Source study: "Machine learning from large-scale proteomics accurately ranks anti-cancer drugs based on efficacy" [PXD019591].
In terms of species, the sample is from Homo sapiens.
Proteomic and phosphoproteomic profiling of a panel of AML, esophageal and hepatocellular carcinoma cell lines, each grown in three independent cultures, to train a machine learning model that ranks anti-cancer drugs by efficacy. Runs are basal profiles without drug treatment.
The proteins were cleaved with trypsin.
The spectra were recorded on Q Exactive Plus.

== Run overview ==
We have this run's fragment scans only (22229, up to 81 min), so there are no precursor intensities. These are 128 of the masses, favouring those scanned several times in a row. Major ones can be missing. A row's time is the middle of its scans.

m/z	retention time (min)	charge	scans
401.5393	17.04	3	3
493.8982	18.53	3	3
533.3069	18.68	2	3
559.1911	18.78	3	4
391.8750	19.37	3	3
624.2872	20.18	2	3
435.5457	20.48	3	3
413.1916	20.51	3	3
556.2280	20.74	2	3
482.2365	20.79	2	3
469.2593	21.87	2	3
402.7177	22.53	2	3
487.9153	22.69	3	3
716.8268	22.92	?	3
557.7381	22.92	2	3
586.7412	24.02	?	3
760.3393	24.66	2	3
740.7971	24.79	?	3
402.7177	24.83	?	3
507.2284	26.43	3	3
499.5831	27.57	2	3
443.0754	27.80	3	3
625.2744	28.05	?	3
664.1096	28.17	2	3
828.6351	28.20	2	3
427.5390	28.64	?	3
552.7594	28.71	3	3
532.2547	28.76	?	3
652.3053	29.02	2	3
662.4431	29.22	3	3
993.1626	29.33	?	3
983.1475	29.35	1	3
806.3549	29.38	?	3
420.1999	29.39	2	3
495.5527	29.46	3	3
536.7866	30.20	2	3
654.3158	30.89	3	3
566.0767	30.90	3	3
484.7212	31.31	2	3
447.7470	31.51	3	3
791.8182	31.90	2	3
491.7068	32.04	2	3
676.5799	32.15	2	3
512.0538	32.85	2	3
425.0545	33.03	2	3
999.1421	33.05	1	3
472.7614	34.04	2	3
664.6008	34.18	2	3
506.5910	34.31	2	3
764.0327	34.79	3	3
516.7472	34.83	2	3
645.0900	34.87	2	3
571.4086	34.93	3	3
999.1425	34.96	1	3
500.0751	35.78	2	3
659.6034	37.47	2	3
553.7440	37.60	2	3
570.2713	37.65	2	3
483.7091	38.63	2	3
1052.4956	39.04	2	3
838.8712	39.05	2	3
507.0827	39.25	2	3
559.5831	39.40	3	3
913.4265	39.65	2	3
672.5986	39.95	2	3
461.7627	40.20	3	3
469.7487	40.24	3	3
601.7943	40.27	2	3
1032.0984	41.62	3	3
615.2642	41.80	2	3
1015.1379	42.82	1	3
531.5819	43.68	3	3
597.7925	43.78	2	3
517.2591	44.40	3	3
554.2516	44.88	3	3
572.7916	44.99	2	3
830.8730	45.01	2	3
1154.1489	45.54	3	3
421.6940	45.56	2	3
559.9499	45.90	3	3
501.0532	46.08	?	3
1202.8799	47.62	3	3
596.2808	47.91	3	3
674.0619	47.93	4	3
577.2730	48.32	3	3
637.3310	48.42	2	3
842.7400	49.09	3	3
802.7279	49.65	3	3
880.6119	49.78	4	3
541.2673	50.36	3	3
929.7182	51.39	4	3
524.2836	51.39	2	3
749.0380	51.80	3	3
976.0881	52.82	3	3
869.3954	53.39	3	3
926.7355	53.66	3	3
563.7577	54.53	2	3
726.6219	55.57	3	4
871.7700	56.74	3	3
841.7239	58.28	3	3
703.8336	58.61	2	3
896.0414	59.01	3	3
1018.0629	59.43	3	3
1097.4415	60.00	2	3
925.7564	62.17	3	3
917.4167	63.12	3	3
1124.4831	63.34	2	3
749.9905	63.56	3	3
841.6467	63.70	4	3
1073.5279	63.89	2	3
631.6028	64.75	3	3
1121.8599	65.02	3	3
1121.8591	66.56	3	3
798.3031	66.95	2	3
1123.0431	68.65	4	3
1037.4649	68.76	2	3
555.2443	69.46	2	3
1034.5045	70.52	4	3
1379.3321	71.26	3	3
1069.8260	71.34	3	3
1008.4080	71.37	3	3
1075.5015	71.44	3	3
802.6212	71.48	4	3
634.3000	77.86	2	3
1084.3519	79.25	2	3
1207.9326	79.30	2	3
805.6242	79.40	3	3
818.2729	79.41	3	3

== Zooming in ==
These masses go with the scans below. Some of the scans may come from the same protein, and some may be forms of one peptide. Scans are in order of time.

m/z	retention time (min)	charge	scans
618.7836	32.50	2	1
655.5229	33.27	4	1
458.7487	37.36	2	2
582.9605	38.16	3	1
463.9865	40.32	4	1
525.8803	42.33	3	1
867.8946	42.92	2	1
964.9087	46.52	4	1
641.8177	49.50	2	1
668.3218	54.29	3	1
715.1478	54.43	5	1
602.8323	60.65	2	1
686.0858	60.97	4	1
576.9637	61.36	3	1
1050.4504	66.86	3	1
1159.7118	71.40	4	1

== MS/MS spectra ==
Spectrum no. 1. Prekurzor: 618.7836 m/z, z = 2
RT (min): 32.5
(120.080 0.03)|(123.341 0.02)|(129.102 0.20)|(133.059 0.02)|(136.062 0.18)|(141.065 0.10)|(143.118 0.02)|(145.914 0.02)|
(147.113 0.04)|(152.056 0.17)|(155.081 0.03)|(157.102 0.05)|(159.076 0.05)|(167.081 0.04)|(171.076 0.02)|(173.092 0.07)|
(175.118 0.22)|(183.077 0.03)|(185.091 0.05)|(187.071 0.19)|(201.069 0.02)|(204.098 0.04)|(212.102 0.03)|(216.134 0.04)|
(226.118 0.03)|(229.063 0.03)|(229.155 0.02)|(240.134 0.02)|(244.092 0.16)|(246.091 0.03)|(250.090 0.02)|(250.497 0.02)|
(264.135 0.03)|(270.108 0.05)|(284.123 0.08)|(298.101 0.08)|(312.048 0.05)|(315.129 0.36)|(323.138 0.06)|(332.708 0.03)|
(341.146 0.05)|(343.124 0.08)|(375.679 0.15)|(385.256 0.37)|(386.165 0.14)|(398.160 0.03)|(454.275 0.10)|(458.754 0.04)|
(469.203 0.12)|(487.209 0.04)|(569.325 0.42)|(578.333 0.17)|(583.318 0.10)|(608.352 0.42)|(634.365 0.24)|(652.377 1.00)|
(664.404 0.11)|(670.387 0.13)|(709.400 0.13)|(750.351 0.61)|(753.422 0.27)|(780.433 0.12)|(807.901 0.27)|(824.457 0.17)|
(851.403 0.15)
Proposed peptides:
  ADQATPTS(+79.97)PIR (confidence 0.98)
Marked peaks: 155.081 is internal AT-H2O, 159.076 is a2, 173.092 is internal AT, 175.118 is y1, 187.071 is b2, 244.092 is internal DQ, 298.101 is b3-NH3, 315.129 is b3, 375.679 is y6++, 385.256 is y3, 386.165 is b4, 454.275 is y4-H3PO4, 469.203 is b5-H2O, 487.209 is b5, 652.377 is y6-H3PO4, 750.351 is y6, 753.422 is y7-H3PO4, 824.457 is y8-H3PO4, 851.403 is y7

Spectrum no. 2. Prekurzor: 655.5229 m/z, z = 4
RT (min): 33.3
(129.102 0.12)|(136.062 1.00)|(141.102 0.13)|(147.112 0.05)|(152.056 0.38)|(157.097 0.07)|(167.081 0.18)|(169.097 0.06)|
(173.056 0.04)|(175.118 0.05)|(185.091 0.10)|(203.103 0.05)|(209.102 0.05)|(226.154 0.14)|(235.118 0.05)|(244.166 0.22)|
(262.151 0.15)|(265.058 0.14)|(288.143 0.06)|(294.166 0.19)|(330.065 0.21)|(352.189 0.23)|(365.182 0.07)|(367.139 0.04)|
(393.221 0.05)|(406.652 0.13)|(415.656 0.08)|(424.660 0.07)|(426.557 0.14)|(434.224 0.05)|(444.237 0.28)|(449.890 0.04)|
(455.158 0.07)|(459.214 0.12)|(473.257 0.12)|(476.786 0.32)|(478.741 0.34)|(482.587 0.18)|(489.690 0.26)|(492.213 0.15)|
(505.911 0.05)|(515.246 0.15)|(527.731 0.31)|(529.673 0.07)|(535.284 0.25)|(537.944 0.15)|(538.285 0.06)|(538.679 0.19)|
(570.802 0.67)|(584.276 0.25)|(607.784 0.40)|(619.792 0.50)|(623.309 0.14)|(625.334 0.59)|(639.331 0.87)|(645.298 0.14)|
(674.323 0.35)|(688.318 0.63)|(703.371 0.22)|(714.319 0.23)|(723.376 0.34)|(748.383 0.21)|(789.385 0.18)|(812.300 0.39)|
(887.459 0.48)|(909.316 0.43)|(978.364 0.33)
Proposed peptides:
  RHS(+79.97)ASNLHALAHPAPS(+79.97)PGSC(+57.02)S(+79.97)PK (confidence 0.60)
  RHSAS(+79.97)NLHALAHPAPS(+79.97)PGSC(+57.02)S(+79.97)PK (confidence 0.30)
Marked peaks (best match): 129.102 is y1-H2O, 141.102 is internal PA-CO, 147.112 is y1, 157.097 is y3-H3PO4++, 169.097 is internal PA, 209.102 is internal HA, 226.154 is y2-H2O, 235.118 is internal HP, 244.166 is y2, 265.058 is internal PS(+79.97), 294.166 is b2, 367.139 is b6++, 393.221 is internal HALA, 406.652 is y7++, 434.224 is b4-H3PO4, 459.214 is b12+++, 478.741 is b9-H3PO4++, 489.690 is y9-H3PO4++, 492.213 is b8++, 515.246 is b14+++, 527.731 is b9++, 529.673 is y9-H2O++, 535.284 is b10-H3PO4++, 538.679 is y9++, 570.802 is b11-H3PO4++, 584.276 is b10++, 619.792 is b11++, 639.331 is b12-H3PO4++, 688.318 is b12++, 714.319 is y7-H3PO4, 723.376 is b14-H3PO4++, 748.383 is b7-H3PO4, 812.300 is y7, 978.364 is y9-H3PO4

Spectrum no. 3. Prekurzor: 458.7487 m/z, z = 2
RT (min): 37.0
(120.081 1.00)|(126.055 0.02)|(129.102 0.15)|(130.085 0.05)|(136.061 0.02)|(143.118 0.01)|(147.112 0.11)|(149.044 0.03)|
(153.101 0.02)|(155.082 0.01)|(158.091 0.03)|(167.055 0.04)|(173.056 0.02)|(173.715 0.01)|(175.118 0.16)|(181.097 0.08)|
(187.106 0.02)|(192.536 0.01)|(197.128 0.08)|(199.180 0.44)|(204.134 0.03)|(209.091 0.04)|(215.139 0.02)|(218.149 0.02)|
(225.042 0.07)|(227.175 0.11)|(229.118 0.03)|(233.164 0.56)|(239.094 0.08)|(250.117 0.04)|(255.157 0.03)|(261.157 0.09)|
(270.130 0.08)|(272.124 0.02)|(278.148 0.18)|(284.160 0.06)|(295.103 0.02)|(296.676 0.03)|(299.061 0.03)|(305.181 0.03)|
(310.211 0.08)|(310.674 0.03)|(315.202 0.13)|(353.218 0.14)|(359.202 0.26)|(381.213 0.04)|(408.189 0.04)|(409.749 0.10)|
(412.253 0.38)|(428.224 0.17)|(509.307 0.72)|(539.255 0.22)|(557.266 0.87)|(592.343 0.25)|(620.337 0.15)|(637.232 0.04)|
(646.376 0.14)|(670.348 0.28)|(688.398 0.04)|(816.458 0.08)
Proposed peptides:
  IIT(+79.97)PPPAK (confidence 0.99)
Marked peaks: 129.102 is y1-H2O, 130.085 is y1-NH3, 147.112 is y1, 199.180 is a2, 218.149 is y2, 227.175 is b2, 255.157 is y5++, 296.676 is y6-H3PO4++, 310.211 is b3-H3PO4, 315.202 is y3, 353.218 is y7-H3PO4++, 408.189 is b3, 412.253 is y4, 509.307 is y5, 592.343 is y6-H3PO4

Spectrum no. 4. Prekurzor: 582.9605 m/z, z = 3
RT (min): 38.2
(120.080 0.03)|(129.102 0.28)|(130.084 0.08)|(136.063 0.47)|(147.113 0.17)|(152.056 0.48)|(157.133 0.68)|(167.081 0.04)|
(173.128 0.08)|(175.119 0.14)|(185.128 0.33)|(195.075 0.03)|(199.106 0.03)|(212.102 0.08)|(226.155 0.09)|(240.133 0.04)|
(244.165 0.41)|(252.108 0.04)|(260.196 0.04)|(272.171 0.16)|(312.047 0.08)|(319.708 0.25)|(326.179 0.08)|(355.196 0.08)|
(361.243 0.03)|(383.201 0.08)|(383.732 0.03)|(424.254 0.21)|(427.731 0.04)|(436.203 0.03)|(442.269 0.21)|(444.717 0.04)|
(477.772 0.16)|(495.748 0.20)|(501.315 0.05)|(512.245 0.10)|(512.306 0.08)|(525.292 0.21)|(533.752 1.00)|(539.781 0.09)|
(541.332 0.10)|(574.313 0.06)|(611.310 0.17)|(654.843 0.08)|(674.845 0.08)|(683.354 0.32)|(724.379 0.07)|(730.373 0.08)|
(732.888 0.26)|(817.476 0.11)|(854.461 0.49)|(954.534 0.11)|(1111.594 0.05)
Proposed peptides: unidentified

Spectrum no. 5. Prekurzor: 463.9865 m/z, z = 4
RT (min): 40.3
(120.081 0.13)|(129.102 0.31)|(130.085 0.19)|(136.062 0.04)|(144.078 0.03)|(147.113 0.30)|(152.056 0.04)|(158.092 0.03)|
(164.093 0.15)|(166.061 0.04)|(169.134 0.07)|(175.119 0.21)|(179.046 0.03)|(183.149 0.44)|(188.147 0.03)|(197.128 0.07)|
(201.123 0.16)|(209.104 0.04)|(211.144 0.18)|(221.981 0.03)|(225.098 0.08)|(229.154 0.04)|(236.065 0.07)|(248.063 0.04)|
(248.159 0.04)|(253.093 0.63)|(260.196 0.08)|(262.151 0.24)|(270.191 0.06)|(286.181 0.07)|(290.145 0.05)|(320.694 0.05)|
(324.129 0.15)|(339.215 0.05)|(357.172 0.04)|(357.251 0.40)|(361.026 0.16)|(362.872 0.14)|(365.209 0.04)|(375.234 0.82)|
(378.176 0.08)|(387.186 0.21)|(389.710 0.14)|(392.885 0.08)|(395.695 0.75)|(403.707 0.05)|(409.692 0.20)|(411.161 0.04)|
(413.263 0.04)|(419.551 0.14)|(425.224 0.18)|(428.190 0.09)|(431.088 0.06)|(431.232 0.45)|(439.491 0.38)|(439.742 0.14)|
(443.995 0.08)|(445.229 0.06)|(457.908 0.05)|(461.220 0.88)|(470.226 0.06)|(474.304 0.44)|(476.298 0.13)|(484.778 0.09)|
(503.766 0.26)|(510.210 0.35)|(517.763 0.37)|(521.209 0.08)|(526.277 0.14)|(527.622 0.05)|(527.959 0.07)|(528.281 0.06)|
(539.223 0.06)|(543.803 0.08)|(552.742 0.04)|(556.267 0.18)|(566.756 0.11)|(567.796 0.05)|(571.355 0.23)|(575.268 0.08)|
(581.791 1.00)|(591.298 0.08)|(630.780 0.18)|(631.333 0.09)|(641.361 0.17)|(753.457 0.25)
Proposed peptides:
  RIS(+79.97)GC(+57.02)LHDIQVHPIK (confidence 0.99)
Marked peaks: 129.102 is y1-H2O, 130.085 is y1-NH3, 147.113 is y1, 260.196 is y2, 270.191 is b2, 339.215 is b3-H3PO4, 357.251 is y3, 362.872 is y9+++, 378.176 is b9+++, 403.707 is b7-H3PO4++, 439.491 is p-H3PO4++++, 439.742 is p-H3PO4++++ 13C, 461.220 is b8-H3PO4++, 476.298 is y4-H2O, 510.210 is b8++, 517.763 is b9-H3PO4++, 543.803 is y9++, 556.267 is b5-H3PO4, 566.756 is b9++, 581.791 is b10-H3PO4++, 630.780 is b10++, 631.333 is b11-H3PO4++

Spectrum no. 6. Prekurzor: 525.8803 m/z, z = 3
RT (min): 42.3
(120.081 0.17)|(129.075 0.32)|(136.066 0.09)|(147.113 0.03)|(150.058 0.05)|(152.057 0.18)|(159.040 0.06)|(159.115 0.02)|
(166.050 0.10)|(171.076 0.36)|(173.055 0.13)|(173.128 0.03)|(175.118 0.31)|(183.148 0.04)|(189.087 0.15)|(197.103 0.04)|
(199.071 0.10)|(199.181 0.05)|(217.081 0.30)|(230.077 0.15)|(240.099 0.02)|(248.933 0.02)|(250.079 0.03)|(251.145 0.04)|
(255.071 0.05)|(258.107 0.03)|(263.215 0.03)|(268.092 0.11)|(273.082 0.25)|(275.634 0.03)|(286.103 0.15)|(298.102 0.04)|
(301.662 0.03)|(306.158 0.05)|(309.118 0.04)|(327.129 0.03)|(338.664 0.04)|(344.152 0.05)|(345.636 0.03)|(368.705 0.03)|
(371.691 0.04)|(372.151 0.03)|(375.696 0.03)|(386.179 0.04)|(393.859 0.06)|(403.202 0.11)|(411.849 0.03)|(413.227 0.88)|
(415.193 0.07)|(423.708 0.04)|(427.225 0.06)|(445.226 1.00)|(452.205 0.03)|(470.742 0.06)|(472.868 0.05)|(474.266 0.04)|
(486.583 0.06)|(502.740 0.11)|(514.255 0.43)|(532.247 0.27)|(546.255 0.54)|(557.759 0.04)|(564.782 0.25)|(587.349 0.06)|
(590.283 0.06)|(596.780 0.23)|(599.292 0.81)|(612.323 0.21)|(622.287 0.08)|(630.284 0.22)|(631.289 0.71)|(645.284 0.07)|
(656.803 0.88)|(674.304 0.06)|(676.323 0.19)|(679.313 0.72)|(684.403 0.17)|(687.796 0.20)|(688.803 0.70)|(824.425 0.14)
Proposed peptides:
  TDS(+79.97)TSDGRPAWM(+15.99)R (confidence 0.95)
Marked peaks: 175.118 is y1, 189.087 is a2, 199.071 is b2-H2O, 217.081 is b2, 286.103 is b3-H3PO4, 338.664 is y5++, 413.227 is y7-CH4SO++, 445.226 is y7++, 470.742 is y8-CH4SO++, 502.740 is y8++, 514.255 is y9-CH4SO++, 546.255 is y9++, 564.782 is y10-CH4SO++, 596.780 is y10++, 612.323 is y5-CH4SO, 631.289 is y11-H3PO4++, 676.323 is y5, 688.803 is y12-H3PO4++

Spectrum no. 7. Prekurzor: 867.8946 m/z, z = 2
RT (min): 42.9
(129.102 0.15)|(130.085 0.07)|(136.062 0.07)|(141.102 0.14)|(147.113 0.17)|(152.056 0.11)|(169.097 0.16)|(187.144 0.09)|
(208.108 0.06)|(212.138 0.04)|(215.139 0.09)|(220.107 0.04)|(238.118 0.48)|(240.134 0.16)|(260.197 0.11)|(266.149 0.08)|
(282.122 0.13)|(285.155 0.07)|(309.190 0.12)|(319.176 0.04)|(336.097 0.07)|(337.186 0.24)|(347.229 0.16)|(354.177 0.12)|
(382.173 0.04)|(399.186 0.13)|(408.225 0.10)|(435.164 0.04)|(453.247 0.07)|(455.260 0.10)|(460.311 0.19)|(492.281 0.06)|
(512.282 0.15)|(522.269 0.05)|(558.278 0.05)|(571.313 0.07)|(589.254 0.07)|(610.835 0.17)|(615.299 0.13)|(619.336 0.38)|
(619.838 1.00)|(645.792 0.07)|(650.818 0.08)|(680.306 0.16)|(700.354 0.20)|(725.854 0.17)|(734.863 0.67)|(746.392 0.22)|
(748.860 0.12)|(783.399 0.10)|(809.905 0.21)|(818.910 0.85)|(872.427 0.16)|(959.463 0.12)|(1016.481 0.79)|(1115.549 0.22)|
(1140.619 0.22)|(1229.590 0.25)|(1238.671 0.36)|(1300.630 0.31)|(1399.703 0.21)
Proposed peptides:
  APS(+79.97)VANVGSHC(+57.02)DLSLK (confidence 0.99)
Marked peaks: 129.102 is y1-H2O, 130.085 is y1-NH3, 141.102 is a2, 147.113 is y1, 169.097 is b2, 238.118 is b3-H3PO4, 260.197 is y2, 285.155 is internal VAN, 336.097 is b3, 337.186 is b4-H3PO4, 347.229 is y3, 408.225 is b5-H3PO4, 435.164 is b4, 460.311 is y4, 522.269 is b6-H3PO4, 558.278 is y10++, 589.254 is b12-H3PO4++, 615.299 is y11++, 645.792 is b13-H3PO4++, 650.818 is y12++, 700.354 is y13++, 734.863 is y14-H3PO4++, 818.910 is p-H3PO4++, 872.427 is y7, 959.463 is y8, 1016.481 is y9, 1115.549 is y10, 1229.590 is y11, 1300.630 is y12, 1399.703 is y13

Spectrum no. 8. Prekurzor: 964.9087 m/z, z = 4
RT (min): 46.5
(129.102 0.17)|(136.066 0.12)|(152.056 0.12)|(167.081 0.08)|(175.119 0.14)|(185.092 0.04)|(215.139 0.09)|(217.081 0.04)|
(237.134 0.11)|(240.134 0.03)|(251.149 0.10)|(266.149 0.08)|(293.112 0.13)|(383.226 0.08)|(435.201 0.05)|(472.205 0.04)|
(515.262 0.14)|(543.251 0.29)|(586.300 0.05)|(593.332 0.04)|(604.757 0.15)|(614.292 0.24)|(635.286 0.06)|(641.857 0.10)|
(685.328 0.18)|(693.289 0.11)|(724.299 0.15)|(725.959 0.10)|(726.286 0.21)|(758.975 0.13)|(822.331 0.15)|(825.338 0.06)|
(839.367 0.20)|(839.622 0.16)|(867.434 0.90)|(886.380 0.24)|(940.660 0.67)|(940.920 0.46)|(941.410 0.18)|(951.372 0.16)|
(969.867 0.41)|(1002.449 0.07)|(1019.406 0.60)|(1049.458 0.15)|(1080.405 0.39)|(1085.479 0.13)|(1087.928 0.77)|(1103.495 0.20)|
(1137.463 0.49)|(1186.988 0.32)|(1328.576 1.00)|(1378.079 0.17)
Proposed peptides:
  YELHAATDTTPSVVVHVC(+57.02)ES(+79.97)DQEKEEEEEMER (confidence 0.99)
Marked peaks: 167.081 is internal PS-H2O, 175.119 is y1, 185.092 is internal PS, 217.081 is internal TD, 237.134 is internal VH, 251.149 is internal LH, 293.112 is b2, 383.226 is internal PSVV, 435.201 is y3, 515.262 is a4, 543.251 is b4, 586.300 is a5, 604.757 is y9++, 614.292 is b5, 635.286 is b12-H2O++, 685.328 is b6, 693.289 is y5, 724.299 is y11-H2O++, 822.331 is y6, 825.338 is y13-H3PO4++, 951.372 is y7, 969.867 is y15-H3PO4++, 1002.449 is b9, 1019.406 is y16-H3PO4++, 1080.405 is y8, 1085.479 is b10-H2O, 1087.928 is y17-H3PO4++, 1103.495 is b10, 1137.463 is y18-H3PO4++, 1186.988 is y19-H3PO4++, 1328.576 is y22-H3PO4++

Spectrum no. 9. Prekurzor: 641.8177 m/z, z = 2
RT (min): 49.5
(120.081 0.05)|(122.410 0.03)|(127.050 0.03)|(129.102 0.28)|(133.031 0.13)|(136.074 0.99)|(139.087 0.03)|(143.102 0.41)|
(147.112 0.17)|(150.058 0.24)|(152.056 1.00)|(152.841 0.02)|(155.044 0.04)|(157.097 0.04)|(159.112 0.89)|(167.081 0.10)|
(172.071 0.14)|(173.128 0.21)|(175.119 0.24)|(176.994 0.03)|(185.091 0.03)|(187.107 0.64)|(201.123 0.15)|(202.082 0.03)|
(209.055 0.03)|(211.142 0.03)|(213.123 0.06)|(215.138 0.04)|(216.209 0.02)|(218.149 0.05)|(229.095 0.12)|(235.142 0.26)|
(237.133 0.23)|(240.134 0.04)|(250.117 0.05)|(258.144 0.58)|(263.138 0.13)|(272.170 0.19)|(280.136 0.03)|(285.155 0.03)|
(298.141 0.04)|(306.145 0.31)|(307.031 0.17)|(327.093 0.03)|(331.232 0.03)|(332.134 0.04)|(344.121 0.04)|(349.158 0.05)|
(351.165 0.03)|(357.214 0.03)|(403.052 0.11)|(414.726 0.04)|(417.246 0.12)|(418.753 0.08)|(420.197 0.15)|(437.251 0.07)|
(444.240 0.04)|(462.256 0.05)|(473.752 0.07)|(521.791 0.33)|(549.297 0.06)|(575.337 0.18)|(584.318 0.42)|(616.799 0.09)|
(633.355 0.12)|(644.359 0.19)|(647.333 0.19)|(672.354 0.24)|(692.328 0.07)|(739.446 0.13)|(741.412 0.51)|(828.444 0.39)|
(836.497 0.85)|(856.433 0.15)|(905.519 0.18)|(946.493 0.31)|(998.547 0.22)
Proposed peptides:
  SVAVSPS(+79.97)LDLSK (confidence 0.95)
Marked peaks: 129.102 is y1-H2O, 147.112 is y1, 159.112 is a2, 187.107 is b2, 240.134 is b3-H2O, 258.144 is b3, 357.214 is b4, 414.726 is y8-H3PO4++, 420.197 is y7++, 444.240 is b5, 462.256 is y4, 575.337 is y5, 644.359 is y6-H3PO4, 741.412 is y7-H3PO4, 828.444 is y8-H3PO4, 998.547 is y10-H3PO4

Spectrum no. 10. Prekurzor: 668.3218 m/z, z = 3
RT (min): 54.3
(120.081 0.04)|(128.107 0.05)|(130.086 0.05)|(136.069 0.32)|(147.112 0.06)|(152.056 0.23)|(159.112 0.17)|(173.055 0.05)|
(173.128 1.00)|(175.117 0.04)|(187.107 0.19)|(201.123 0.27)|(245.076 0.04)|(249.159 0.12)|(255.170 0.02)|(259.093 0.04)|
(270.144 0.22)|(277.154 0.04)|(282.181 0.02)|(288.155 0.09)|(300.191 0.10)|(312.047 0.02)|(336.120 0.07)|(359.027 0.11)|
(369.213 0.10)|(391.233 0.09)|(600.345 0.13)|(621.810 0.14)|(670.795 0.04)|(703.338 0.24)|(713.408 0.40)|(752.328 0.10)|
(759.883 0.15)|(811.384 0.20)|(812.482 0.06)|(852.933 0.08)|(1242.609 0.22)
Proposed peptides:
  SISVLYGDEEVPRS(+79.97)PFK (confidence 0.99)
Marked peaks: 120.081 is immonium F, 130.086 is y1-NH3, 147.112 is y1, 159.112 is internal SV-CO, 173.055 is internal GD, 173.128 is a2, 187.107 is internal SV, 201.123 is b2, 245.076 is internal DE, 259.093 is internal EE, 270.144 is b3-H2O, 277.154 is y2-NH3, 282.181 is internal ISV-H2O, 288.155 is b3, 300.191 is internal ISV, 336.120 is internal YGD, 369.213 is b4-H2O, 391.233 is y3, 621.810 is y11-H3PO4++, 670.795 is y11++, 703.338 is y12-H3PO4++, 713.408 is y6-H3PO4, 752.328 is y12++, 759.883 is y13-H3PO4++, 811.384 is y6, 812.482 is y7-H3PO4, 852.933 is y15-H3PO4++, 1242.609 is y11-H3PO4

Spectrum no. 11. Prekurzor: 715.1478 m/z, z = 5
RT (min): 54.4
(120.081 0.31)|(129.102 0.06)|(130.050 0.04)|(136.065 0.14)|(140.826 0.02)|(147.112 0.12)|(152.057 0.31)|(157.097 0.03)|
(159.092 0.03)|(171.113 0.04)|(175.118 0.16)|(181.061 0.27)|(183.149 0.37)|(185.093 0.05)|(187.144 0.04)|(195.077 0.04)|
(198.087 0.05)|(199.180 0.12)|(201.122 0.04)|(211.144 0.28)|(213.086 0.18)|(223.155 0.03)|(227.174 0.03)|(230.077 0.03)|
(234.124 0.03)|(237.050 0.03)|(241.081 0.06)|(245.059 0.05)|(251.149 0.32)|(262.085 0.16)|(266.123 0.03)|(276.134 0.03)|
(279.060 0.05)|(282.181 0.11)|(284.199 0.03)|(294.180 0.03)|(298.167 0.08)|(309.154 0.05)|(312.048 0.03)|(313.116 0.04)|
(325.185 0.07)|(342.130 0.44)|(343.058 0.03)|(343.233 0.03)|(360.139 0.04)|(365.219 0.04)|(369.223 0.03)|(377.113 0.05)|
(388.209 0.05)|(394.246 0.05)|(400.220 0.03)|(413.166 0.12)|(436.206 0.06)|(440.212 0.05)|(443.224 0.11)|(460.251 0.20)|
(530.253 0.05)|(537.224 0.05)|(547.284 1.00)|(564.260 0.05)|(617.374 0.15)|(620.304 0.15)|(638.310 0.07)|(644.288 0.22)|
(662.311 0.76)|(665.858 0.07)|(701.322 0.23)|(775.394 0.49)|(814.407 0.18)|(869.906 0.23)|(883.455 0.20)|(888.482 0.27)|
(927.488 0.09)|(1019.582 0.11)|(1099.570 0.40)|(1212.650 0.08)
Proposed peptides:
  LHHS(+79.97)LSFSGFPSGHHQPPGGLESPLLLDSPTSR (confidence 0.25)
  LHHSLS(+79.97)FSGFPSGHHQPPGGLESPLLLDSPTSR (confidence 0.20)
  LHHSLSFSGFPSGHHQPPGGLES(+79.97)PLLLDSPTSR (confidence 0.15)
  LHHSLSFSGFPS(+79.97)GHHQPPGGLESPLLLDSPTSR (confidence 0.15)
Marked peaks (best match): 120.081 is immonium F, 157.097 is internal PS-CO, 171.113 is internal GL, 175.118 is y1, 183.149 is internal PL-CO, 185.093 is internal PS, 199.180 is internal LL-CO, 201.122 is internal LS, 211.144 is internal PL, 223.155 is a2, 227.174 is internal LL, 251.149 is b2, 266.123 is internal HQ, 309.154 is internal PPGG, 325.185 is internal PGGL, 388.209 is b3, 443.224 is y4-NH3, 460.251 is y4, 530.253 is y5-NH3, 547.284 is y5, 644.288 is internal PSGHHQ, 662.311 is y6, 775.394 is y7, 869.906 is b16-H3PO4++, 888.482 is y8

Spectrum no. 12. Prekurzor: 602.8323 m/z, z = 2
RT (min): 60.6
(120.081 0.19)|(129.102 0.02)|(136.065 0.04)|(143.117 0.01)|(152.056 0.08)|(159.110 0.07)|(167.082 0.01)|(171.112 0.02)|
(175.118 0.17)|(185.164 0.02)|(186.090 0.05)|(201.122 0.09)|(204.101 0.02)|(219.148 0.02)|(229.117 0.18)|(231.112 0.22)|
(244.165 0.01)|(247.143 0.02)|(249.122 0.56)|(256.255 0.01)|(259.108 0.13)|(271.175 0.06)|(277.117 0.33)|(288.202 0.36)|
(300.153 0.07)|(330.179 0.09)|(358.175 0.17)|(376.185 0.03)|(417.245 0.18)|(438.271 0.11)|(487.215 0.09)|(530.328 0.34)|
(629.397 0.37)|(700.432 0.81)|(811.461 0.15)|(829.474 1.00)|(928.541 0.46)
Proposed peptides:
  EFVEAVLELR (confidence 0.99)
Marked peaks: 120.081 is immonium F, 143.117 is internal AV-CO, 171.112 is internal AV, 175.118 is y1, 201.122 is internal VE-CO, 219.148 is internal FV-CO, 229.117 is internal VE, 247.143 is internal FV, 249.122 is a2, 259.108 is b2-H2O, 271.175 is y2-NH3, 277.117 is b2, 288.202 is y2, 300.153 is internal VEA, 358.175 is b3-H2O, 376.185 is b3, 417.245 is y3, 487.215 is b4-H2O, 530.328 is y4, 629.397 is y5, 700.432 is y6, 811.461 is y7-H2O, 829.474 is y7, 928.541 is y8

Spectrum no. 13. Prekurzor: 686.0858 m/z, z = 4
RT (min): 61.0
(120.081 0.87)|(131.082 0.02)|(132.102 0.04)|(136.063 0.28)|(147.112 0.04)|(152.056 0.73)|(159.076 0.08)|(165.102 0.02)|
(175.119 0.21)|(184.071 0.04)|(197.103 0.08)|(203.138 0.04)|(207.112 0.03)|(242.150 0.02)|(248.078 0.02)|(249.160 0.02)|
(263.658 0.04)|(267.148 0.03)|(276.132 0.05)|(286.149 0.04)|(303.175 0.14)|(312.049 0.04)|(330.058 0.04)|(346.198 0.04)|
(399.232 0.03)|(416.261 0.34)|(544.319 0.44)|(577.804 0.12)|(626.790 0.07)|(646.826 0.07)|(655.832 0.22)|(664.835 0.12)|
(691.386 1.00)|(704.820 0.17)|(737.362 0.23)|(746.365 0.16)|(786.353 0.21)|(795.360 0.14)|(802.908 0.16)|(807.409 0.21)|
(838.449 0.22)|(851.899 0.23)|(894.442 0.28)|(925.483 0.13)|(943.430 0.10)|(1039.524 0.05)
Proposed peptides:
  GRPEQLGS(+79.97)PLHSSYLNSFFQLQR (confidence 0.99)
Marked peaks: 120.081 is immonium F, 175.119 is y1, 197.103 is b2-NH3, 242.150 is internal QL, 276.132 is b5-NH3++, 286.149 is y2-NH3, 303.175 is y2, 346.198 is y5++, 399.232 is y3-NH3, 416.261 is y3, 544.319 is y4, 577.804 is b11-H3PO4++, 626.790 is b11++, 664.835 is b13-H3PO4++, 691.386 is y5, 704.820 is b13-H2O++, 746.365 is b14-H3PO4++, 786.353 is b14-H2O++, 795.360 is b14++, 802.908 is b15-H3PO4++, 807.409 is b8-H3PO4, 838.449 is y6, 851.899 is b15++, 925.483 is y7, 943.430 is b17-H2O++, 1039.524 is y8

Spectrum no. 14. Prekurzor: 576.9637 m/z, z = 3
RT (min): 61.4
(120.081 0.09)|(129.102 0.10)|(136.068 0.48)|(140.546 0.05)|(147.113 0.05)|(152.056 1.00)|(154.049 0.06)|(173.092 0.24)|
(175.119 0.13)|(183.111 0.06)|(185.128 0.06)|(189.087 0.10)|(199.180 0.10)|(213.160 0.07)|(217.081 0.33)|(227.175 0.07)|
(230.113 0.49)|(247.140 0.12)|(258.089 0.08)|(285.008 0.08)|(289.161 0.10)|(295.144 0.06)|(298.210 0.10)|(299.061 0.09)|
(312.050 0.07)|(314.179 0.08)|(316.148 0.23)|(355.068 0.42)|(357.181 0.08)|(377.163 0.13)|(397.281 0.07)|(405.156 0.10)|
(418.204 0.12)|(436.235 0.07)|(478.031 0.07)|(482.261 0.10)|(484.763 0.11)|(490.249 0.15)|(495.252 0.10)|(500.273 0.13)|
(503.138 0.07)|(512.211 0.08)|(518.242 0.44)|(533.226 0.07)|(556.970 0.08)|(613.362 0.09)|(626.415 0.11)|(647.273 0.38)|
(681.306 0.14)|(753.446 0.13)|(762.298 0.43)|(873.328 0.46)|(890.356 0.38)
Proposed peptides:
  SEVLAILLQDNDENR (confidence 0.99)
Marked peaks: 175.119 is y1, 189.087 is a2, 217.081 is b2, 289.161 is y2, 298.210 is internal LAI, 316.148 is b3, 397.281 is internal VLAI, 418.204 is y3, 482.261 is b5-H2O, 500.273 is b5, 533.226 is y4, 613.362 is b6, 647.273 is y5, 762.298 is y6, 873.328 is y7-NH3, 890.356 is y7

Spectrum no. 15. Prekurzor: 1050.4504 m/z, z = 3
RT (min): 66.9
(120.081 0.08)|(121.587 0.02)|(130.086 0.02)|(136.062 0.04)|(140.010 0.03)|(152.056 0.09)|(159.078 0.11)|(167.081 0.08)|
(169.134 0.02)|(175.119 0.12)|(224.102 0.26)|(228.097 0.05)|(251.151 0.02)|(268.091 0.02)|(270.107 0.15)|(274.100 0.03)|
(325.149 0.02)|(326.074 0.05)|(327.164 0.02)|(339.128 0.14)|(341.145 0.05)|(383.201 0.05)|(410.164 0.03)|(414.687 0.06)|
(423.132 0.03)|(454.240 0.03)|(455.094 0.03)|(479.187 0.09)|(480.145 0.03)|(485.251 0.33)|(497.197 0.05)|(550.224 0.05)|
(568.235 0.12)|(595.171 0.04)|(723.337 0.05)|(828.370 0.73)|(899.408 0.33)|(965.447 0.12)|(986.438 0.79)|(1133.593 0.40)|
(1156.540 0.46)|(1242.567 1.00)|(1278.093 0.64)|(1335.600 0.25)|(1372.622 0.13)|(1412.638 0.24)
Proposed peptides:
  TGS(+79.97)PGDAPERPPLC(+57.02)DFSEGLSAPMDFYR (confidence 0.90)
Marked peaks: 120.081 is immonium F, 159.078 is b2, 175.119 is y1, 228.097 is b3-H3PO4, 270.107 is internal PGD, 325.149 is b4-H3PO4, 326.074 is b3, 341.145 is internal PGDA, 383.201 is internal PER, 414.687 is y6++, 423.132 is b4, 454.240 is internal APER, 480.145 is b5, 485.251 is y3, 497.197 is b6-H3PO4, 568.235 is b7-H3PO4, 595.171 is b6, 828.370 is y6, 899.408 is y7, 986.438 is y8, 1156.540 is y10, 1242.567 is y21++, 1278.093 is y22++, 1335.600 is y23++, 1372.622 is y12, 1412.638 is y25++

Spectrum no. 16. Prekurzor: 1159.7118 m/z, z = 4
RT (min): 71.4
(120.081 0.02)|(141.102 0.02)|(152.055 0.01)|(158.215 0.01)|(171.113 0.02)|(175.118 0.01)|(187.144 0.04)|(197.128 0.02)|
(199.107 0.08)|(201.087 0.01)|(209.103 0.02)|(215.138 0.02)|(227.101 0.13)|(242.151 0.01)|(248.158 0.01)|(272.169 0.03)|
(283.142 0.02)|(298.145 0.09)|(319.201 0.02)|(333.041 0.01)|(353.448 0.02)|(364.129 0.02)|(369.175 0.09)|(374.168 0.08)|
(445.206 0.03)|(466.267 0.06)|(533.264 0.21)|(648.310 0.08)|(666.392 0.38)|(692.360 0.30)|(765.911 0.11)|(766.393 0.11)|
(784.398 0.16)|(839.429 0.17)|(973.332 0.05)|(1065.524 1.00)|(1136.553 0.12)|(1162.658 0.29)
Proposed peptides:
  DDPPTHS(+79.97)QPDSDDEAEEIQWS(+79.97)DDENTATLTAPEFPEFATK (confidence 0.10)
  DDPPTHS(+79.97)QPDSDDEAEEIQWSDDENTAT(+79.97)LTAPEFPEFATK (confidence 0.10)
  DDPPTHS(+79.97)QPDSDDEAEEIQWSDDENT(+79.97)ATLTAPEFPEFATK (confidence 0.05)
Marked peaks (best match): 120.081 is immonium F, 171.113 is internal PT-CO, 187.144 is internal TL-CO, 197.128 is internal TL-H2O, 199.107 is internal PT, 201.087 is internal EA, 215.138 is internal TL, 227.101 is internal PE, 242.151 is internal IQ, 248.158 is y2, 319.201 is y3, 374.168 is internal PEF, 445.206 is internal APEF, 466.267 is y4, 533.264 is y9++, 692.360 is y6, 839.429 is y7, 973.332 is b17++, 1065.524 is y9, 1136.553 is y10

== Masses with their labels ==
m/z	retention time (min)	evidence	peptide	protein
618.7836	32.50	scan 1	ADQATPTS(+79.97)PIR	FLNA
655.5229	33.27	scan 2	RHS(+79.97)ASNLHALAHPAPS(+79.97)PGSC(+57.02)S(+79.97)PK (site uncertain)	ZFP36L2
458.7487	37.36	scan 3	IIT(+79.97)PPPAK	MACROH2A1
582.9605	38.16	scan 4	unlabelled	-
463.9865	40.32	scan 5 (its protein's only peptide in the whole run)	RIS(+79.97)GC(+57.02)LHDIQVHPIK	KIF14 (rests on one peptide)
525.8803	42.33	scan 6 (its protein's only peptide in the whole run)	TDS(+79.97)TSDGRPAWM(+15.99)R	DYNC1H1 (rests on one peptide)
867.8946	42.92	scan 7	APS(+79.97)VANVGSHC(+57.02)DLSLK	FLNA
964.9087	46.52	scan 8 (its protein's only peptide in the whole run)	YELHAATDTTPSVVVHVC(+57.02)ES(+79.97)DQEKEEEEEMER	RCAN1 (rests on one peptide)
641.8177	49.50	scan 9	SVAVSPS(+79.97)LDLSK	FLNA
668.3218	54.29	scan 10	SISVLYGDEEVPRS(+79.97)PFK	FLNA
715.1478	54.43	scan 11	LHHS(+79.97)LSFSGFPSGHHQPPGGLESPLLLDSPTSR (only a guess)	ZFP36L2, if the peptide is right
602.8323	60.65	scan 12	EFVEAVLELR	MACROH2A1
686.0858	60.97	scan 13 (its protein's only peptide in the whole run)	GRPEQLGS(+79.97)PLHSSYLNSFFQLQR	ZCCHC24 (rests on one peptide)
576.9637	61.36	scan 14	SEVLAILLQDNDENR	CTNNBL1
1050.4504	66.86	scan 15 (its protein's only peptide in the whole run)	TGS(+79.97)PGDAPERPPLC(+57.02)DFSEGLSAPMDFYR	PLEKHM2 (rests on one peptide)
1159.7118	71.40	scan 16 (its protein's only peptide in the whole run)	DDPPTHS(+79.97)QPDSDDEAEEIQWS(+79.97)DDENTATLTAPEFPEFATK (only a guess)	CDC123, if the peptide is right (rests on one peptide)

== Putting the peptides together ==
- Scans 1, 7, 9 and 10: 4 peptides of Filamin-A (FLNA, P21333). These scans cover residues 853-863, 962-973, 1520-1536 and 2150-2165 of its 2647 residues.
- Scans 3 and 12: 2 peptides of Core histone macro-H2A.1 (MACROH2A1, O75367). These scans cover residues 127-134 and 237-246 of its 369 residues.